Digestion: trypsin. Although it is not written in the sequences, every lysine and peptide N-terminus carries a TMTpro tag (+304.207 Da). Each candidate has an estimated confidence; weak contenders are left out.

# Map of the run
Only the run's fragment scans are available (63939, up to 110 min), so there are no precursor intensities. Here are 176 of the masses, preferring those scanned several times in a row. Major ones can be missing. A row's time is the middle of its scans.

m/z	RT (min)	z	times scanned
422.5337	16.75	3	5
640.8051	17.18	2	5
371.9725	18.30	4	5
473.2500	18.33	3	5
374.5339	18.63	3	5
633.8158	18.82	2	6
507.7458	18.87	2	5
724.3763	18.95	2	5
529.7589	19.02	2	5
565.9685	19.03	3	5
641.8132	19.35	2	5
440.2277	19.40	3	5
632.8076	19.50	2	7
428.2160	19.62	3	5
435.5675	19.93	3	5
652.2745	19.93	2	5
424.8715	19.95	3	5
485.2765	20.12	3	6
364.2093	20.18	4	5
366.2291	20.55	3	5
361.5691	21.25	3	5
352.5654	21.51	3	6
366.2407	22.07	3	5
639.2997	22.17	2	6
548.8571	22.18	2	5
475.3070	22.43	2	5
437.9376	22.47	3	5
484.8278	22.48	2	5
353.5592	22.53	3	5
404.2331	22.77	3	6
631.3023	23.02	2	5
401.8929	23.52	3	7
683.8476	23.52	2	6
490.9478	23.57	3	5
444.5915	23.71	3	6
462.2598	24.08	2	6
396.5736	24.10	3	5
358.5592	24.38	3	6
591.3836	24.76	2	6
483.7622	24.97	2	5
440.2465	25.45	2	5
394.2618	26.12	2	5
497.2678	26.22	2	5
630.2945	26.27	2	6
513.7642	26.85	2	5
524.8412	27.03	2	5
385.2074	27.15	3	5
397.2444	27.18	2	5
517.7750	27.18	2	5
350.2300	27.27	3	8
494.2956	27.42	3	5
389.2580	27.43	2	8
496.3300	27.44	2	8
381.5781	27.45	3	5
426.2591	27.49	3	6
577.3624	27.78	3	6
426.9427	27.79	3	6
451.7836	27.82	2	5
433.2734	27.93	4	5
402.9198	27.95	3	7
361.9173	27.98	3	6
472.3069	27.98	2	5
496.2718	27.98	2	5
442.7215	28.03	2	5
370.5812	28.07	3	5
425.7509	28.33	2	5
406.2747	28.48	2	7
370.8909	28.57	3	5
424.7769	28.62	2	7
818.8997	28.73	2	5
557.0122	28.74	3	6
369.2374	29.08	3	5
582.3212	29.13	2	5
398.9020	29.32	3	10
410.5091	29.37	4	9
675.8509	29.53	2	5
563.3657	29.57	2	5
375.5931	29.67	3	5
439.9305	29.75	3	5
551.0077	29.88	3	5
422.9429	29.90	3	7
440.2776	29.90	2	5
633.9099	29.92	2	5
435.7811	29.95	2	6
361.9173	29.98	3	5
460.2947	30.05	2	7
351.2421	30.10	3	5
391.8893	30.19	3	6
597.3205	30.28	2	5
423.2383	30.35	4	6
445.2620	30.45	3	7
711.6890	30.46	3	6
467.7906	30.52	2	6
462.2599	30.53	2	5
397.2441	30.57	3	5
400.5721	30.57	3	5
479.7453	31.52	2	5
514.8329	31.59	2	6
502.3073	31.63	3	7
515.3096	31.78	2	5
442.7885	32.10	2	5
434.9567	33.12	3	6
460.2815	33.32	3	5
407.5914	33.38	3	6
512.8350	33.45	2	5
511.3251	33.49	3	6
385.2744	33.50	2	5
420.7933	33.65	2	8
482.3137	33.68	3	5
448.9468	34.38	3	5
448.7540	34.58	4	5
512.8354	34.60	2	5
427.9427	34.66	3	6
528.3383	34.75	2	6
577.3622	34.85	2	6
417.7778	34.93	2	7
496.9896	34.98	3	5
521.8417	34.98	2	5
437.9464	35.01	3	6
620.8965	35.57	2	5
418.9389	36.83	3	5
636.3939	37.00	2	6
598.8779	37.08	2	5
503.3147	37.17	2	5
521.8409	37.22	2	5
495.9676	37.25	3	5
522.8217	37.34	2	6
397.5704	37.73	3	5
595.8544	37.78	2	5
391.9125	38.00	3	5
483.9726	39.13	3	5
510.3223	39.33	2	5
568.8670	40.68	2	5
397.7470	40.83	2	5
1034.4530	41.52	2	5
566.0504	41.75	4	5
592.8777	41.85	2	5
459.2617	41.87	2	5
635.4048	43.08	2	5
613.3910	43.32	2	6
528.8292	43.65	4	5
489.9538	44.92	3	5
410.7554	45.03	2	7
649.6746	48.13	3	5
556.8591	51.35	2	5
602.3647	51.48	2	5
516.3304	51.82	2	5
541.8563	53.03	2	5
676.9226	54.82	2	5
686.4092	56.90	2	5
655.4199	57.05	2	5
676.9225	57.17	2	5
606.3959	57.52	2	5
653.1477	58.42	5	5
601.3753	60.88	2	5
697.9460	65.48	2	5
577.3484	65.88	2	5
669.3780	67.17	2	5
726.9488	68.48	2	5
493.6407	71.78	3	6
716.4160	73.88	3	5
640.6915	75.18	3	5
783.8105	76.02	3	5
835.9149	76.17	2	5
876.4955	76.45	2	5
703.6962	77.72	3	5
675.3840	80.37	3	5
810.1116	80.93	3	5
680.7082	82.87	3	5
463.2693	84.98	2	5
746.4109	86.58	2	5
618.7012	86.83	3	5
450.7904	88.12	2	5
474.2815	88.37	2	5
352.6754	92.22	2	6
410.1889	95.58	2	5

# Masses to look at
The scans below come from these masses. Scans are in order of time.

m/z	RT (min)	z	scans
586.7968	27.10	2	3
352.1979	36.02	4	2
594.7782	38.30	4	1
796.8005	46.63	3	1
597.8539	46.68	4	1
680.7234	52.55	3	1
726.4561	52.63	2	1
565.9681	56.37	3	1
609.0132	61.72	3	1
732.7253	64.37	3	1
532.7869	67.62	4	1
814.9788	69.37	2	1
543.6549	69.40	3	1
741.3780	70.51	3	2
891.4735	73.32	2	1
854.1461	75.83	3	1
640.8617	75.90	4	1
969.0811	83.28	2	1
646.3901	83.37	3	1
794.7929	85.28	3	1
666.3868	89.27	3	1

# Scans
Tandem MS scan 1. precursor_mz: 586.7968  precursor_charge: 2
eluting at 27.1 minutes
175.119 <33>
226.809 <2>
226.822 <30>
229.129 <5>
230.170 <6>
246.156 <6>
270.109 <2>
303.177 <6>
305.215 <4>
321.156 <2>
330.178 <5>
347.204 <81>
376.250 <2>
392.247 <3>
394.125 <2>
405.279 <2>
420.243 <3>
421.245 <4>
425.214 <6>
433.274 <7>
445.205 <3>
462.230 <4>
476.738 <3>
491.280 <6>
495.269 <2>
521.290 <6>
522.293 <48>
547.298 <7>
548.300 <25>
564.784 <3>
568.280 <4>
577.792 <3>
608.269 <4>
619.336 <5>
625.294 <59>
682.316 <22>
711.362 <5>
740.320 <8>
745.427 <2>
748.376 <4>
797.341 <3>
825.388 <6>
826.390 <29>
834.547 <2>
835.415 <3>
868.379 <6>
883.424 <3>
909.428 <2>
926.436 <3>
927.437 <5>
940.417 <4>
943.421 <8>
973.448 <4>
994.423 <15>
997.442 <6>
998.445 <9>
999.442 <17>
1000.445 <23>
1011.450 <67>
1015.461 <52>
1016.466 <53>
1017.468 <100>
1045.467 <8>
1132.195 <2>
Ranked matches: {"QDYDTAR": "firm"}
Peak assignments: {"y1": 175.119, "y2": 246.156, "y3": 347.204, "y4": 462.230, "y5": 625.294, "y6": 740.320, "b1": 433.274, "b2": 548.300, "b3": 711.362, "b4": 826.390, "b5": 927.437, "y2-NH3": 229.129, "y3-NH3": 330.178, "y4-NH3": 445.205, "y5-NH3": 608.269, "b5-H2O": 909.428, "a1": 405.279, "prec-H2O^2": 577.792, "DYD internal": 394.125, "whole tag": 305.215}

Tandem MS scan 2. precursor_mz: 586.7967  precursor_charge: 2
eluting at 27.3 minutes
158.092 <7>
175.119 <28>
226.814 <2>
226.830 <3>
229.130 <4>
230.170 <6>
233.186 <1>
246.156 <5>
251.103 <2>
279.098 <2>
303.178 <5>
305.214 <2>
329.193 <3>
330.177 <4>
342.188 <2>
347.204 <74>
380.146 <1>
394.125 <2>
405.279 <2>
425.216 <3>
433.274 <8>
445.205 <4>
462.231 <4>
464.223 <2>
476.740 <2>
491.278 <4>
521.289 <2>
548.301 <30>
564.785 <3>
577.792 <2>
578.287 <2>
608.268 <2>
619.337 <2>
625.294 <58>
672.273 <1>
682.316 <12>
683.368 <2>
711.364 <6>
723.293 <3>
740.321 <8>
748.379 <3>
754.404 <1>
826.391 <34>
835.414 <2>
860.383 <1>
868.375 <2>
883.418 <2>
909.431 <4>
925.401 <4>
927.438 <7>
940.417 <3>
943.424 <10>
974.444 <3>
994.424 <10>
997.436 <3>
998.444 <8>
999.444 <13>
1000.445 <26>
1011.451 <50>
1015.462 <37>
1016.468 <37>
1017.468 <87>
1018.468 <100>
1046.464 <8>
Same precursor as scan 1 and at about the same time. Shared peaks include that scan's b4, b5, y1, y2, y3, y4, y5 and y6.
Ranked matches: {"QDYDTAR": "firm"}
Peak assignments: {"y1": 175.119, "y2": 246.156, "y3": 347.204, "y4": 462.231, "y5": 625.294, "y6": 740.321, "b1": 433.274, "b2": 548.301, "b3": 711.364, "b4": 826.391, "b5": 927.438, "y1-NH3": 158.092, "y2-NH3": 229.130, "y3-H2O": 329.193, "y3-NH3": 330.177, "y4-NH3": 445.205, "y5-NH3": 608.268, "y6-NH3": 723.293, "b5-H2O": 909.431, "a1": 405.279, "a3": 683.368, "prec-H2O^2": 577.792, "prec-NH3^2": 578.287, "YDT internal": 380.146, "DYD internal": 394.125, "whole tag": 305.214}

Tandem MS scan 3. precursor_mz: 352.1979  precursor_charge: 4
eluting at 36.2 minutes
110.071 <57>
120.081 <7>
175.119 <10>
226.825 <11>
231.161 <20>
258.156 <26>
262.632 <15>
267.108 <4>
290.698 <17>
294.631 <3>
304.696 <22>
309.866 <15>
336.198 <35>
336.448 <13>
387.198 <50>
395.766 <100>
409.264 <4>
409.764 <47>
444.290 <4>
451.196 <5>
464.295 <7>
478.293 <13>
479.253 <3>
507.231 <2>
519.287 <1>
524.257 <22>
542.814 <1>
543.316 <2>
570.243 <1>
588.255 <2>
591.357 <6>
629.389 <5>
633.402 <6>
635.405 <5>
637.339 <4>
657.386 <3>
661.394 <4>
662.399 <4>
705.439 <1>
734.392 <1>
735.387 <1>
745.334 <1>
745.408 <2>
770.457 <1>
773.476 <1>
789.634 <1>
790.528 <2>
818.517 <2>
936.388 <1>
Ranked matches: {"RFPLHEM(ox)R": "firm"}
Peak assignments: {"y1": 175.119, "y3": 451.196, "y4": 588.255, "y4^2": 294.631, "b1^2": 231.161, "b2^2": 304.696, "b3": 705.439, "b4": 818.517, "b4^2": 409.764, "b5^2": 478.293, "b6^2": 542.814, "y2-CH4SO": 258.156, "y3-CH4SO": 387.198, "y4-CH4SO": 524.257, "y4-H2O": 570.243, "y4-CH4SO^2": 262.632, "y5-CH4SO": 637.339, "y6-CH4SO": 734.392, "b2-NH3": 591.357, "a4": 790.528, "prec-CH4SO^4": 336.198, "immonium H": 110.071, "immonium F": 120.081, "prec-CH4SO^4 13C": 336.448, "b6^2 13C": 543.316}

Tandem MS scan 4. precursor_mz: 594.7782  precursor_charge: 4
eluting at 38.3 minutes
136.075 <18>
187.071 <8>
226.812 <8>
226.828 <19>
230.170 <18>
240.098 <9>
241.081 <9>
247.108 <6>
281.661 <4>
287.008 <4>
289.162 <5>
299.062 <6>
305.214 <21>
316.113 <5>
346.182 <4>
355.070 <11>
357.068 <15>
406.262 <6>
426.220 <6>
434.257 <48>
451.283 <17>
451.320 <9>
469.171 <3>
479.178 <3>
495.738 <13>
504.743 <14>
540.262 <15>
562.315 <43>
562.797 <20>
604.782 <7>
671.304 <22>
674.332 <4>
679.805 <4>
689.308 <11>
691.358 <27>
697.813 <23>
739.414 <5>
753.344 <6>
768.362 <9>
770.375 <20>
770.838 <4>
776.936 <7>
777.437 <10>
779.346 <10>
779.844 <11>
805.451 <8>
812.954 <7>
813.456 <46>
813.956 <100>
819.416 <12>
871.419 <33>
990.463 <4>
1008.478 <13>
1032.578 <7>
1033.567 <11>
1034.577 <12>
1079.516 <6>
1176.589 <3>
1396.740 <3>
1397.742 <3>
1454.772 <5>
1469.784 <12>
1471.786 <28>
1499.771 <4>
Ranked matches: {"EQEQYGEEAHTVMNHNR": "firm"}
Peak assignments: {"y2": 289.162, "y3": 426.220, "y4": 540.262, "y5": 671.304, "y6": 770.375, "y7": 871.419, "y8": 1008.478, "y8^2": 504.743, "y9": 1079.516, "y10^2": 604.782, "y12^2": 697.813, "y13^2": 779.346, "b1": 434.257, "b2": 562.315, "b3": 691.358, "b4": 819.416, "b10^2": 753.344, "y8-H2O": 990.463, "y8-H2O^2": 495.738, "y13-NH3^2": 770.838, "b3-NH3": 674.332, "a1": 406.262, "GE internal": 187.071, "GEE internal": 316.113, "YGEE internal": 479.178, "immonium Y": 136.075, "whole tag": 305.214, "y13^2 13C": 779.844}

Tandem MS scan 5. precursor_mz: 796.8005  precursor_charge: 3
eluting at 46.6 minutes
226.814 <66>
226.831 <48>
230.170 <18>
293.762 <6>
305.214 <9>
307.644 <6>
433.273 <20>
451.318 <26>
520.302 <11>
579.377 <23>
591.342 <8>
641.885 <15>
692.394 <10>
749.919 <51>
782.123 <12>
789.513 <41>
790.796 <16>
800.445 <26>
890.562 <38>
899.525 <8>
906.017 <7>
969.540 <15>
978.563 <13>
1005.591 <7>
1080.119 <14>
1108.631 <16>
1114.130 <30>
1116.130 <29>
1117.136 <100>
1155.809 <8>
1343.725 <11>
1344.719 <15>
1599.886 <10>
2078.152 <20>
Ranked matches: {"QSATGTKTDTPIQK": "firm"}
Peak assignments: {"y1": 451.318, "y2": 579.377, "y4": 789.513, "y5": 890.562, "y6": 1005.591, "y11^2": 899.525, "y13^2": 978.563, "b1": 433.273, "b2": 520.302, "b3": 591.342, "b4": 692.394, "b7^2": 641.885, "b9^2": 749.919, "b10": 1599.886, "b10^2": 800.445, "b13^2": 969.540, "prec-H2O^3": 790.796, "whole tag": 305.214}

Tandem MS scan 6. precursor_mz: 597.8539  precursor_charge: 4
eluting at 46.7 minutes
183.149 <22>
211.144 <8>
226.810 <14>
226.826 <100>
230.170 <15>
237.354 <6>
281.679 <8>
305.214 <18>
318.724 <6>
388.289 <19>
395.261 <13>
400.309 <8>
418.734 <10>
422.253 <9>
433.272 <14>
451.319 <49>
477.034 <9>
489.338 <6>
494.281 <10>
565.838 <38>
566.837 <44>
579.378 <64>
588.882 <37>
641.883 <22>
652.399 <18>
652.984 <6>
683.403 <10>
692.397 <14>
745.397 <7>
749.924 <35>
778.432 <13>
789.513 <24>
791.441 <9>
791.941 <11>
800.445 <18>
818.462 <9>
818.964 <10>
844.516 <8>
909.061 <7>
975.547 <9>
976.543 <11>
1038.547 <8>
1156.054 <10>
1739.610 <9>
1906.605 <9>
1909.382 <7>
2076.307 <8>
Same neutral mass as scan 5, in a different charge state and at about the same time. The peaks in common include that scan's b1, b7^2, b9^2, b10^2, y1, y2 and y4.
Ranked matches: {"QSATGTKTDTPIQK": "firm"}
Peak assignments: {"y1": 451.319, "y2": 579.378, "y4": 789.513, "y4^2": 395.261, "b1": 433.272, "b7^2": 641.883, "b9^2": 749.924, "b10^2": 800.445, "y2-NH3^2": 281.679, "b8-H2O^2": 683.403, "b10-H2O^2": 791.441, "whole tag": 305.214, "b10-H2O^2 13C": 791.941}

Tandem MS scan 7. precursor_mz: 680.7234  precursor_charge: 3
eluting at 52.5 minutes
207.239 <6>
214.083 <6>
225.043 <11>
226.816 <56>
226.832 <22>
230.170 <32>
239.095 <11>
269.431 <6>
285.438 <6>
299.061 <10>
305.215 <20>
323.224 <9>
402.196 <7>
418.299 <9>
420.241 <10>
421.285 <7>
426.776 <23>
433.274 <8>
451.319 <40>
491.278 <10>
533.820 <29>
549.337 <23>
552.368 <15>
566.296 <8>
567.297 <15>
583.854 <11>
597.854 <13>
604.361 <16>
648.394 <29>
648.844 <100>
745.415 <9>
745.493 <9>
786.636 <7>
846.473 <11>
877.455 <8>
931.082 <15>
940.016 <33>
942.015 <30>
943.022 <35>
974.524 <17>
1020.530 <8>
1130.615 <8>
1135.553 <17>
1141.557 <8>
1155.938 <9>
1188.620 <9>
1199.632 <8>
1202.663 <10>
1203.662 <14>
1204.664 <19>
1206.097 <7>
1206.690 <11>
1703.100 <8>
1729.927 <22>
Ranked matches: {"KDVDGAYMTK": "fair"}
Peak assignments: {"y1": 451.319, "y2": 552.368, "y4": 846.473, "y6": 974.524, "y8": 1188.620, "b2^2": 426.776, "b4^2": 533.820, "b6^2": 597.854, "whole tag": 305.215}

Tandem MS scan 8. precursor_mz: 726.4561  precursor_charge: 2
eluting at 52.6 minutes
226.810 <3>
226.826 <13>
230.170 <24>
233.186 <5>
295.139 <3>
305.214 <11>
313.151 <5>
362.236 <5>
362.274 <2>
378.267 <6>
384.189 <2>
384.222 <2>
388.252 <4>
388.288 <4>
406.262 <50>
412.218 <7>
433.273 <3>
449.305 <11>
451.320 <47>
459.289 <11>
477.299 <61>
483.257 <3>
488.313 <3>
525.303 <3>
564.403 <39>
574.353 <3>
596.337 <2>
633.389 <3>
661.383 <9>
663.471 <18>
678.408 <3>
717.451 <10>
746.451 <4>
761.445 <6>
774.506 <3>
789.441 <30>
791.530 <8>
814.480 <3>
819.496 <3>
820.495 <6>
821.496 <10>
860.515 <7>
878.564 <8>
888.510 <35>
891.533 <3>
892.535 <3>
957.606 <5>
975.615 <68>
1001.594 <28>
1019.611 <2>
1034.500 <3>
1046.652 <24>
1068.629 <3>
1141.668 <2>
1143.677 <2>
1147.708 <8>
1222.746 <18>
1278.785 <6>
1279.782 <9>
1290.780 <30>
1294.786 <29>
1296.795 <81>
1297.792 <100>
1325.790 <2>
Ranked matches: {"TAPSQVLK": "firm"}
Peak assignments: {"y1": 451.320, "y2": 564.403, "y3": 663.471, "y4": 791.530, "y5": 878.564, "y6": 975.615, "y6^2": 488.313, "y7": 1046.652, "b1": 406.262, "b2": 477.299, "b3": 574.353, "b4": 661.383, "b5": 789.441, "b6": 888.510, "b7": 1001.594, "y4-NH3": 774.506, "y6-H2O": 957.606, "b2-H2O": 459.289, "a1": 378.267, "a2": 449.305, "a4": 633.389, "a5": 761.445, "a6": 860.515, "prec-H2O^2": 717.451, "PSQ-H2O internal": 295.139, "PSQ internal": 313.151, "APSQ internal": 384.189, "PSQV internal": 412.218, "PSQVL internal": 525.303, "whole tag": 305.214}

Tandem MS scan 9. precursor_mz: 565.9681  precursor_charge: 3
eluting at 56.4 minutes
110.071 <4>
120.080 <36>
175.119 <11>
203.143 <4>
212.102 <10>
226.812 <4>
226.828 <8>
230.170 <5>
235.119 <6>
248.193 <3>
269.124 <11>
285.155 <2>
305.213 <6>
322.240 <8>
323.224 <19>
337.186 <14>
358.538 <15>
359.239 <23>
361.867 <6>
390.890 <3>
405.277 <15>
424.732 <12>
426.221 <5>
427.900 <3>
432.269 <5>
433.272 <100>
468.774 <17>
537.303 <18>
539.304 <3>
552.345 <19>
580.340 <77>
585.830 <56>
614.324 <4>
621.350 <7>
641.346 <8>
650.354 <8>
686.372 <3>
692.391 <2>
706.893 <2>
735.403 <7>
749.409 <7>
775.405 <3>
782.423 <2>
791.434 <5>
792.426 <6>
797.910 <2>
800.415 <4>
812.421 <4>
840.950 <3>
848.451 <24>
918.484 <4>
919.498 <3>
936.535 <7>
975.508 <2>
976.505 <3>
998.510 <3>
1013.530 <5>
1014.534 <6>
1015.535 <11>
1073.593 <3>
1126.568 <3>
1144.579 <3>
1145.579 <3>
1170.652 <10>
Ranked matches: {"TSAGAGFNFIHNR": "good"}
Peak assignments: {"y1": 175.119, "y3": 426.221, "y4": 539.304, "y5": 686.372, "y6": 800.415, "b4": 621.350, "b5": 692.391, "b6": 749.409, "prec^2": 848.451, "immonium H": 110.071, "immonium F": 120.080, "whole tag": 305.213}

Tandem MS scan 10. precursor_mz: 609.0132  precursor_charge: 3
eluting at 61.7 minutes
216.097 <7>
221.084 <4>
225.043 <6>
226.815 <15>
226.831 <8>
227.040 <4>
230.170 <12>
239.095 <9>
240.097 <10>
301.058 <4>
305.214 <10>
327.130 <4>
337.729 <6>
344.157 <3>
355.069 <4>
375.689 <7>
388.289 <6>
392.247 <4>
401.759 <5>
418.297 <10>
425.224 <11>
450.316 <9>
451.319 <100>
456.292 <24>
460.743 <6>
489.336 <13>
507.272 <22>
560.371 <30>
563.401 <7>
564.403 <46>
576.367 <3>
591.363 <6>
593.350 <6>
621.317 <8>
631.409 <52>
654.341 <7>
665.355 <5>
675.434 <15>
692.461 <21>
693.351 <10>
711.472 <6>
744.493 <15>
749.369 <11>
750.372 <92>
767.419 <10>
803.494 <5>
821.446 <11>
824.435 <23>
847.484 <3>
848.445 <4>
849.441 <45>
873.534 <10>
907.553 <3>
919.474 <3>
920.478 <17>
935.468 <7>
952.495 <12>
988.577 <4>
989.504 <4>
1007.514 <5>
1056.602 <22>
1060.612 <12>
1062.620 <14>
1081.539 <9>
Ranked matches: {"LAAALEQGSSHPLAR": "firm"}
Peak assignments: {"y4": 456.292, "y5": 593.350, "y7": 767.419, "y8": 824.435, "y9": 952.495, "y10": 1081.539, "b1": 418.297, "b2": 489.336, "b3": 560.371, "b4": 631.409, "b5": 744.493, "b6": 873.534, "y9-NH3": 935.468, "whole tag": 305.214}

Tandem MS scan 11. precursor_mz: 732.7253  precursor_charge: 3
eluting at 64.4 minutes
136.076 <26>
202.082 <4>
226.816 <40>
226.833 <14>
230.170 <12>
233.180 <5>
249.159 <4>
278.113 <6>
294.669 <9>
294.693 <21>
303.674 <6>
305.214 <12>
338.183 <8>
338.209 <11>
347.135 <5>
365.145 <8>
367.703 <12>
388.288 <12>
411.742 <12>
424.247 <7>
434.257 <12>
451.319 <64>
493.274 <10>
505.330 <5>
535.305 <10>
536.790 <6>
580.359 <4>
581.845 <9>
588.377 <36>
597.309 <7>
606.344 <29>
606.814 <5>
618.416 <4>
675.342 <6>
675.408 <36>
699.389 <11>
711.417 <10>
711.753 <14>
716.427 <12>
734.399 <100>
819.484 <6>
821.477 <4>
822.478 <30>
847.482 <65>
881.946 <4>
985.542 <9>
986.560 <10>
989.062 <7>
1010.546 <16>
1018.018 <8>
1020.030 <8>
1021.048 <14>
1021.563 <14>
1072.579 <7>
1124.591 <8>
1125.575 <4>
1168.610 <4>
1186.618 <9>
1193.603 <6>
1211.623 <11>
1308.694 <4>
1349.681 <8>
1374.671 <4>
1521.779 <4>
Ranked matches: {"ETAQIYNSYFSHK": "firm"}
Peak assignments: {"y1": 451.319, "y2": 588.377, "y2^2": 294.693, "y3": 675.408, "y3^2": 338.209, "y4": 822.478, "y4^2": 411.742, "y5": 985.542, "y5^2": 493.274, "y6": 1072.579, "y6^2": 536.790, "y7": 1186.618, "y8": 1349.681, "y8^2": 675.342, "b1": 434.257, "b2": 535.305, "b3": 606.344, "b4": 734.399, "b5": 847.482, "b6": 1010.546, "b7": 1124.591, "b8": 1211.623, "y7-H2O": 1168.610, "b8-H2O": 1193.603, "a5": 819.484, "NS internal": 202.082, "YN internal": 278.113, "YNS-H2O internal": 347.135, "YNS internal": 365.145, "immonium Y": 136.076, "whole tag": 305.214}

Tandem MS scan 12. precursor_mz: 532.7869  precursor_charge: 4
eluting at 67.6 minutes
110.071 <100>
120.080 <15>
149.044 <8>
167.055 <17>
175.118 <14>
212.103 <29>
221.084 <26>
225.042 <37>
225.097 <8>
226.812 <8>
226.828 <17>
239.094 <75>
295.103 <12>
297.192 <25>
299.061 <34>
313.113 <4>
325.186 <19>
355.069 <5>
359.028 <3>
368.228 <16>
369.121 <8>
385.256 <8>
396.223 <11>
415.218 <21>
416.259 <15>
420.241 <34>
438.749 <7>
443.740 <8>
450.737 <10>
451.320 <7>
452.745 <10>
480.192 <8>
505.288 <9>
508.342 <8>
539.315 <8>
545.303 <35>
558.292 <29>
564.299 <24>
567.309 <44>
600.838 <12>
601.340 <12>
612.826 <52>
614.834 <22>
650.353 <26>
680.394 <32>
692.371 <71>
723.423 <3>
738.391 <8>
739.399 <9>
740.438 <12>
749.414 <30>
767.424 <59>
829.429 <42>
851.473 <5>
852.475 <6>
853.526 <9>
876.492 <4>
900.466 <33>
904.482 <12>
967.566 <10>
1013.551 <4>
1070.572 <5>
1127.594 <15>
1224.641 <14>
Ranked matches: {"DFLSHPGGIAHFEQLR": "firm"}
Peak assignments: {"y1": 175.118, "y3": 416.259, "y4": 545.303, "y5": 692.371, "y6": 829.429, "y6^2": 415.218, "y7": 900.466, "y7^2": 450.737, "y8": 1013.551, "y9": 1070.572, "y10": 1127.594, "y10^2": 564.299, "y11": 1224.641, "y11^2": 612.826, "b1": 420.241, "b2": 567.309, "b3": 680.394, "b4": 767.424, "b5": 904.482, "b5^2": 452.745, "b8^2": 558.292, "b9^2": 614.834, "b10^2": 650.353, "b4-H2O": 749.414, "b5-H2O^2": 443.740, "a2": 539.315, "a5": 876.492, "PGG internal": 212.103, "SH internal": 225.097, "PGGI internal": 325.186, "PGGIA internal": 396.223, "immonium H": 110.071, "immonium F": 120.080}

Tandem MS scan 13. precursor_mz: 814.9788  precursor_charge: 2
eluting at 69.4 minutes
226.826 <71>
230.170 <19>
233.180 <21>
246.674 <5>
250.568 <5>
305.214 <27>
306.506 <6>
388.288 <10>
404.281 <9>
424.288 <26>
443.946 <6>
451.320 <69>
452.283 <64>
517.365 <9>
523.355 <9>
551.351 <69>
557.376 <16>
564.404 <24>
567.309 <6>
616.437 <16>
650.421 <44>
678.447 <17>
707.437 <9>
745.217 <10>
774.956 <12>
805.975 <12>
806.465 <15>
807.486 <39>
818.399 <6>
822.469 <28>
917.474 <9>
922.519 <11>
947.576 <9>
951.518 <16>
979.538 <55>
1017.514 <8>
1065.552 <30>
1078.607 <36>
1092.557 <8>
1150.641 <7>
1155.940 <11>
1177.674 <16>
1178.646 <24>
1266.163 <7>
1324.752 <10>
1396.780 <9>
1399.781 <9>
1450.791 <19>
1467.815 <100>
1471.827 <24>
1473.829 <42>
Ranked matches: {"FVVGDENLK": "firm"}
Peak assignments: {"y1": 451.320, "y2": 564.404, "y3": 678.447, "y4": 807.486, "y5": 922.519, "y6": 979.538, "y7": 1078.607, "y8": 1177.674, "b1": 452.283, "b2": 551.351, "b3": 650.421, "b4": 707.437, "b5": 822.469, "b6": 951.518, "b7": 1065.552, "b8": 1178.646, "a1": 424.288, "a2": 523.355, "a8": 1150.641, "prec-H2O^2": 805.975, "prec-NH3^2": 806.465, "whole tag": 305.214}

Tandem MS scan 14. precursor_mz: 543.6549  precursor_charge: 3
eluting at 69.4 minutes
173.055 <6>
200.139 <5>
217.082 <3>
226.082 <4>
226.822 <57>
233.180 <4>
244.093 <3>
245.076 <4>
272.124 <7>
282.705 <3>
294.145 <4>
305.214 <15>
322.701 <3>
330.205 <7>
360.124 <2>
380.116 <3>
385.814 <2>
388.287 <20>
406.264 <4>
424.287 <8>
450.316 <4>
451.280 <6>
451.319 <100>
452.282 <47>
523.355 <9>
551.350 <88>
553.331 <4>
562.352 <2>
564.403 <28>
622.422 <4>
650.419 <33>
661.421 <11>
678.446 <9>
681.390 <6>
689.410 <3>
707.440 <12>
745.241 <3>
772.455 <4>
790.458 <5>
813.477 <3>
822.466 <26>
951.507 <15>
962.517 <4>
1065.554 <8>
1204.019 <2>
The same neutral mass as scan 13, at another charge and at about the same time. Recurring here: scan 13's b3, b4, b5, b6, b7, y1, y2 and y3.
Ranked matches: {"FVVGDENLK": "firm"}
Peak assignments: {"y1": 451.319, "y2": 564.403, "y2^2": 282.705, "y3": 678.446, "b1": 452.282, "b2": 551.350, "b3": 650.419, "b4": 707.440, "b5": 822.466, "b6": 951.507, "b7": 1065.554, "y3-NH3": 661.421, "y4-NH3": 790.458, "y6-NH3": 962.517, "a1": 424.287, "a2": 523.355, "a3": 622.422, "GD internal": 173.055, "DE-CO internal": 217.082, "EN-H2O internal": 226.082, "EN internal": 244.093, "DE internal": 245.076, "VGD internal": 272.124, "whole tag": 305.214}

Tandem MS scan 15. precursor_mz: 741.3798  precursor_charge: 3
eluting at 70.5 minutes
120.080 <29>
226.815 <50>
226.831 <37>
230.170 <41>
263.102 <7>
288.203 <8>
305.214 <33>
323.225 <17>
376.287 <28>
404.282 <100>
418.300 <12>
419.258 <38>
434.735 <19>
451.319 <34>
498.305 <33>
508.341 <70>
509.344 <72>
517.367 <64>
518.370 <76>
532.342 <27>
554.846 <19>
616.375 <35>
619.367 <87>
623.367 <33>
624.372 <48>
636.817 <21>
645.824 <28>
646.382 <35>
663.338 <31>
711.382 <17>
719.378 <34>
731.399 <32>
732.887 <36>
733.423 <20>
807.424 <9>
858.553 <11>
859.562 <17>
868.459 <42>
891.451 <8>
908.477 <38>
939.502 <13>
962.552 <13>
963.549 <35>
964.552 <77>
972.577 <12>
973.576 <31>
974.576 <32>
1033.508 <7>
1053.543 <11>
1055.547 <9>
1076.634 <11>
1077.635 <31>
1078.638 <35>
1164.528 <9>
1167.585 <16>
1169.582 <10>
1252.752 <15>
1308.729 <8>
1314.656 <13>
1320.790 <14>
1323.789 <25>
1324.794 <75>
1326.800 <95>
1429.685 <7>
Ranked matches: {"NINFDFNNAHDLNTLR": "firm"}
Peak assignments: {"y2": 288.203, "y5": 616.375, "y6": 731.399, "y7": 868.459, "y7^2": 434.735, "y8": 939.502, "y9": 1053.543, "y10": 1167.585, "y11": 1314.656, "y12": 1429.685, "b1": 419.258, "b2": 532.342, "b3": 646.382, "b5": 908.477, "b6": 1055.547, "b7": 1169.582, "b5-NH3": 891.451, "immonium F": 120.080, "whole tag": 305.214}

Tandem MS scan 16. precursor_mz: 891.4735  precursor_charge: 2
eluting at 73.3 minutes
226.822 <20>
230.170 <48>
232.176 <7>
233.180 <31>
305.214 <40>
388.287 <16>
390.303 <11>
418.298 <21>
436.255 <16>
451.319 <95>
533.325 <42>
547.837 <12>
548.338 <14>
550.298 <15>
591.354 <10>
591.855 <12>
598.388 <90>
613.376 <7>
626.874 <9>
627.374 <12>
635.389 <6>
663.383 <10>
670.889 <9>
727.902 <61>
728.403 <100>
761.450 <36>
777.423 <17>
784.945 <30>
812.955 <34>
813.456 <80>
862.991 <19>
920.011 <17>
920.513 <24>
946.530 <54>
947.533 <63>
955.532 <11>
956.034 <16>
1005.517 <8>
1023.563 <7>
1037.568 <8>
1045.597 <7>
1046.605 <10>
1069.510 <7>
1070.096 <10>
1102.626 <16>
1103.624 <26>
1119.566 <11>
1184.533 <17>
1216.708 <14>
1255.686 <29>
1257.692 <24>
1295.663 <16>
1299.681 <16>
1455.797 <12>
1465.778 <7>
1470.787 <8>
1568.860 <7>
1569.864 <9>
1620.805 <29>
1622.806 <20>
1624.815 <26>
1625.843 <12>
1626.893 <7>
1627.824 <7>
Ranked matches: {"MNLNYEDFK": "firm"}
Peak assignments: {"y1": 451.319, "y2": 598.388, "y5": 1005.517, "y6": 1119.566, "b1": 436.255, "b2": 550.298, "b3": 663.383, "b4": 777.423, "a3": 635.389, "whole tag": 305.214}
Likely also present: LDKESASDLGVGGAYFK/3 at m/z 890.50, with b2 533.325, y3 761.450, y6 946.530, y7 1045.597, y8 1102.626

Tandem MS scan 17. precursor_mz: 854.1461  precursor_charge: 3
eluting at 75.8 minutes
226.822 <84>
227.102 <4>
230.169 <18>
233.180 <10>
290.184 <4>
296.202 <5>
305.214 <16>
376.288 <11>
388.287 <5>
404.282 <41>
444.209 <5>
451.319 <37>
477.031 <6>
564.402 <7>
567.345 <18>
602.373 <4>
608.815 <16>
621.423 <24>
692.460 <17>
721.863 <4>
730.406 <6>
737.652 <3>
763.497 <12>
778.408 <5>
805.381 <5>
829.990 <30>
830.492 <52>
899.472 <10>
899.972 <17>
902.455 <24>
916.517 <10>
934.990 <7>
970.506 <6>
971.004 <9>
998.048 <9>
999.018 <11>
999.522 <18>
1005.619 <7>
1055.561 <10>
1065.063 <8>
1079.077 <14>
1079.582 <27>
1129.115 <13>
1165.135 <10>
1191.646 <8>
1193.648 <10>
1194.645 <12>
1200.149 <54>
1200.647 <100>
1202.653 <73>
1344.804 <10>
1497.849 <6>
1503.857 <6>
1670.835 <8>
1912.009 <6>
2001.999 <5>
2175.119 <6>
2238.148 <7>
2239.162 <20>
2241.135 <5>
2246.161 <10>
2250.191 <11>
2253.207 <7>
Ranked matches: {"VYYGDASRPEILEAAGIK": "firm"}
Peak assignments: {"y1": 451.319, "y2": 564.402, "y3": 621.423, "y4": 692.460, "y5": 763.497, "y7": 1005.619, "y10": 1344.804, "y13^2": 829.990, "y17^2": 1079.077, "b1": 404.282, "b2": 567.345, "b3": 730.406, "b5": 902.455, "b8^2": 608.815, "b10^2": 721.863, "b11^2": 778.408, "b13^2": 899.472, "b14^2": 934.990, "b15^2": 970.506, "b16^2": 999.018, "b17^2": 1055.561, "a1": 376.288, "whole tag": 305.214, "y13^2 13C": 830.492, "b13^2 13C": 899.972, "b15^2 13C": 971.004, "b16^2 13C": 999.522, "y17^2 13C": 1079.582}

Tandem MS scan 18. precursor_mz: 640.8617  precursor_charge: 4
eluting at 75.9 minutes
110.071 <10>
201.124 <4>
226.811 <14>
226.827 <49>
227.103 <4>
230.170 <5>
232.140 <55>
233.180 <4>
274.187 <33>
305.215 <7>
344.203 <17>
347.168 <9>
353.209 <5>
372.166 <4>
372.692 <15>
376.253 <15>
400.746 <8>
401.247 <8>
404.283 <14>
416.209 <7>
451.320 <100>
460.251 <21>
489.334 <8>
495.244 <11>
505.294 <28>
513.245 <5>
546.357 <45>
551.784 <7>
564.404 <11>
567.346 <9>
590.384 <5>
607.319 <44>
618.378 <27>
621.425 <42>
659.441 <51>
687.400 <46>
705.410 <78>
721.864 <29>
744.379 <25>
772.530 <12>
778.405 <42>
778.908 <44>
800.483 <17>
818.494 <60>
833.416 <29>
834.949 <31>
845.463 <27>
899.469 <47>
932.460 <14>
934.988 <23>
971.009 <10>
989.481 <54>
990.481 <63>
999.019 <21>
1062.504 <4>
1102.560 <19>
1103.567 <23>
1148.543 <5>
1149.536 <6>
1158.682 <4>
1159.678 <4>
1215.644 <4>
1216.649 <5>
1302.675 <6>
Same neutral mass as scan 17, in a different charge state and at about the same time. The peaks in common include scan 17's b10^2, b11^2, b13^2, b14^2, b16^2, y1, y2 and y3.
Ranked matches: {"VYYGDASRPEILEAAGIK": "firm"}
Peak assignments: {"y1": 451.320, "y2": 564.404, "y3": 621.425, "b1": 404.283, "b2": 567.346, "b10^2": 721.864, "b11^2": 778.405, "b12^2": 834.949, "b13^2": 899.469, "b14^2": 934.988, "b16^2": 999.019, "whole tag": 305.215, "b11^2 13C": 778.908}
Likely also present: AELSLIGTSHFIDGR/3 at m/z 640.69, with y2 232.140, y3 347.168, y4 460.251, b2 505.294, y5 607.319, b3 618.378, b4 705.410, y6 744.379, b5 818.494, y8 932.460, y9 989.481, y10 1102.560, y11 1215.644, y12 1302.675

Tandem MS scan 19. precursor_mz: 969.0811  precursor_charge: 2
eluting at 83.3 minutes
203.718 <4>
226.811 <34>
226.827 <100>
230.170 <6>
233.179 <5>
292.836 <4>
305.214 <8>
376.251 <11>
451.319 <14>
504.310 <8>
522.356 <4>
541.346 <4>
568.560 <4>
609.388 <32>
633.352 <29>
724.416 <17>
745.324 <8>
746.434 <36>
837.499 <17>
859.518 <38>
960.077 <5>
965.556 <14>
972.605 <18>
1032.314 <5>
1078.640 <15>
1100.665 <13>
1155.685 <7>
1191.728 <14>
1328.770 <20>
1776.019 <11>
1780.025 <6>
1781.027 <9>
Ranked matches: {"AQEIILQLDSAK": "firm"}
Peak assignments: {"y1": 451.319, "y2": 522.356, "y3": 609.388, "y4": 724.416, "y5": 837.499, "y6": 965.556, "y7": 1078.640, "y8": 1191.728, "b1": 376.251, "b2": 504.310, "b3": 633.352, "b4": 746.434, "b5": 859.518, "b6": 972.605, "b7": 1100.665, "b9": 1328.770, "prec-H2O^2": 960.077, "whole tag": 305.214}

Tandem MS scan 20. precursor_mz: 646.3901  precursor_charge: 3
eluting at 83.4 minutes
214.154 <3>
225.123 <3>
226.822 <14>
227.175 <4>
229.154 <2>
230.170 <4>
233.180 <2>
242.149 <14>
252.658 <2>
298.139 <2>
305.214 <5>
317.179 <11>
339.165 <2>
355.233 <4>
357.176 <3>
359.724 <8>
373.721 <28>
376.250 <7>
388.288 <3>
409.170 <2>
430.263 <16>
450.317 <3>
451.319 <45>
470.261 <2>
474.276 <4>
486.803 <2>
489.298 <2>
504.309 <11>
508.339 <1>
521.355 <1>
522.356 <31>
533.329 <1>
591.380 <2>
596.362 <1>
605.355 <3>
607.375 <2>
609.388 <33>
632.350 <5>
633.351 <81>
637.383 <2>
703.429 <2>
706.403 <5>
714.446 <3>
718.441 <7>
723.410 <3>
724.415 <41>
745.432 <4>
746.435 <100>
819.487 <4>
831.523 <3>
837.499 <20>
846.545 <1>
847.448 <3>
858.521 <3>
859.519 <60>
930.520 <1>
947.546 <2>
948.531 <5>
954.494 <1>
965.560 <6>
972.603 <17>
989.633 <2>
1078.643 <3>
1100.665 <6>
The same neutral mass as scan 19, at another charge and at about the same time. Shared peaks include scan 19's b7, y1, y2, y3, y4, y5, y6 and y7.
Ranked matches: {"AQEIILQLDSAK": "firm"}
Peak assignments: {"y1": 451.319, "y2": 522.356, "y3": 609.388, "y4": 724.415, "y5": 837.499, "y6": 965.560, "y7": 1078.643, "y8^2": 596.362, "b1": 376.250, "b2": 504.309, "b3": 633.351, "b4": 746.435, "b5": 859.519, "b6": 972.603, "b7": 1100.665, "y3-H2O": 591.380, "y4-H2O": 706.403, "y5-H2O": 819.487, "y6-H2O": 947.546, "y6-NH3": 948.531, "y6-H2O^2": 474.276, "a3": 605.355, "a4": 718.441, "a5": 831.523, "LQ-CO internal": 214.154, "II internal": 227.175, "LQ internal": 242.149, "ILQ internal": 355.233, "QLD internal": 357.176, "LQLD internal": 470.261, "whole tag": 305.214}

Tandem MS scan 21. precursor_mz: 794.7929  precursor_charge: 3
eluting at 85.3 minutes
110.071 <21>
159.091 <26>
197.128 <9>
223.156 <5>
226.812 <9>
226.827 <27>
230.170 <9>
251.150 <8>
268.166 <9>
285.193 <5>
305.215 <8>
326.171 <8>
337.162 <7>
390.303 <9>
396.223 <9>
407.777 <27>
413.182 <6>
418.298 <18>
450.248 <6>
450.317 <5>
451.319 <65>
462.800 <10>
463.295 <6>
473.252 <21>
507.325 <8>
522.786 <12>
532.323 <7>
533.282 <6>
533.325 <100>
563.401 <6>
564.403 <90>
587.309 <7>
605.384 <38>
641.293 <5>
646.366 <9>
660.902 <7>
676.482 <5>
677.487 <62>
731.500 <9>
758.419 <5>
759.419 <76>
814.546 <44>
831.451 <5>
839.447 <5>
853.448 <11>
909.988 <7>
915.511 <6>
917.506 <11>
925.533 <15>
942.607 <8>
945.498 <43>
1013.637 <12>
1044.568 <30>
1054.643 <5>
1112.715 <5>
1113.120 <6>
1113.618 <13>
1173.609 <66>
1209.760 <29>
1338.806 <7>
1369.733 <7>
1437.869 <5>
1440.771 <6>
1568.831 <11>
Ranked matches: {"IDPEWVEPVAQHLIK": "firm"}
Peak assignments: {"y1": 451.319, "y2": 564.403, "y3": 677.487, "y4": 814.546, "y4^2": 407.777, "y5": 942.607, "y6": 1013.637, "y6^2": 507.325, "y7": 1112.715, "y8": 1209.760, "y8^2": 605.384, "y9": 1338.806, "y10": 1437.869, "y13^2": 925.533, "b1": 418.298, "b2": 533.325, "b4": 759.419, "b5": 945.498, "b6": 1044.568, "b7": 1173.609, "b9": 1369.733, "b10": 1440.771, "b11": 1568.831, "b12^2": 853.448, "b13^2": 909.988, "y5-NH3^2": 463.295, "y9-H2O^2": 660.902, "a1": 390.303, "a5": 917.506, "PV internal": 197.128, "HL-CO internal": 223.156, "HL internal": 251.150, "PVA internal": 268.166, "VEP internal": 326.171, "AQH internal": 337.162, "PVAQ internal": 396.223, "PEW internal": 413.182, "AQHL internal": 450.248, "PVAQH internal": 533.282, "PEWVE internal": 641.293, "PVAQHL internal": 646.366, "immonium H": 110.071, "immonium W": 159.091, "whole tag": 305.215}

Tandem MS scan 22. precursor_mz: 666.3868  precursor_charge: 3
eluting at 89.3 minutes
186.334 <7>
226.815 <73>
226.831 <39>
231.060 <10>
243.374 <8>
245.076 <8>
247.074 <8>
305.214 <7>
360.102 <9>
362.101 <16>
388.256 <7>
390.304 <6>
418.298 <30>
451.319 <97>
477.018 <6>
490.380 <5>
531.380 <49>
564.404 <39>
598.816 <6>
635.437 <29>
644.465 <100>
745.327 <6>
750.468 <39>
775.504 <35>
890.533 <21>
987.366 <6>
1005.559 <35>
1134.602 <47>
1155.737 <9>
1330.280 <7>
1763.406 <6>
Ranked matches: {"ILLMDDEIDALK": "firm"}
Peak assignments: {"y1": 451.319, "y2": 564.404, "y3": 635.437, "y4": 750.468, "b1": 418.298, "b2": 531.380, "b3": 644.465, "b4": 775.504, "b5": 890.533, "b6": 1005.559, "b7": 1134.602, "a1": 390.304, "DD internal": 231.060, "DE internal": 245.076, "MD internal": 247.074, "DDE internal": 360.102, "MDD internal": 362.101, "whole tag": 305.214}

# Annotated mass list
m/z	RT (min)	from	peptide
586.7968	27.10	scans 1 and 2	QDYDTAR
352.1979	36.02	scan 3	RFPLHEM(ox)R
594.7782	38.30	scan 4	EQEQYGEEAHTVMNHNR
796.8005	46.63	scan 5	QSATGTKTDTPIQK
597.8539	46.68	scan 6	QSATGTKTDTPIQK
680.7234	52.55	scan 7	KDVDGAYMTK (uncertain)
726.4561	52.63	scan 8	TAPSQVLK
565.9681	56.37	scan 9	TSAGAGFNFIHNR
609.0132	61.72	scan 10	LAAALEQGSSHPLAR
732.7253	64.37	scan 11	ETAQIYNSYFSHK
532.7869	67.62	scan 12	DFLSHPGGIAHFEQLR
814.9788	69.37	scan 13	FVVGDENLK
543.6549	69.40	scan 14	FVVGDENLK
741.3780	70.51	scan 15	NINFDFNNAHDLNTLR
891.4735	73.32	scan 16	MNLNYEDFK
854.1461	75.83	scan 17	VYYGDASRPEILEAAGIK
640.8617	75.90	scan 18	VYYGDASRPEILEAAGIK
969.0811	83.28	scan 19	AQEIILQLDSAK
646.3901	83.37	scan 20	AQEIILQLDSAK
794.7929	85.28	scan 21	IDPEWVEPVAQHLIK
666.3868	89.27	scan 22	ILLMDDEIDALK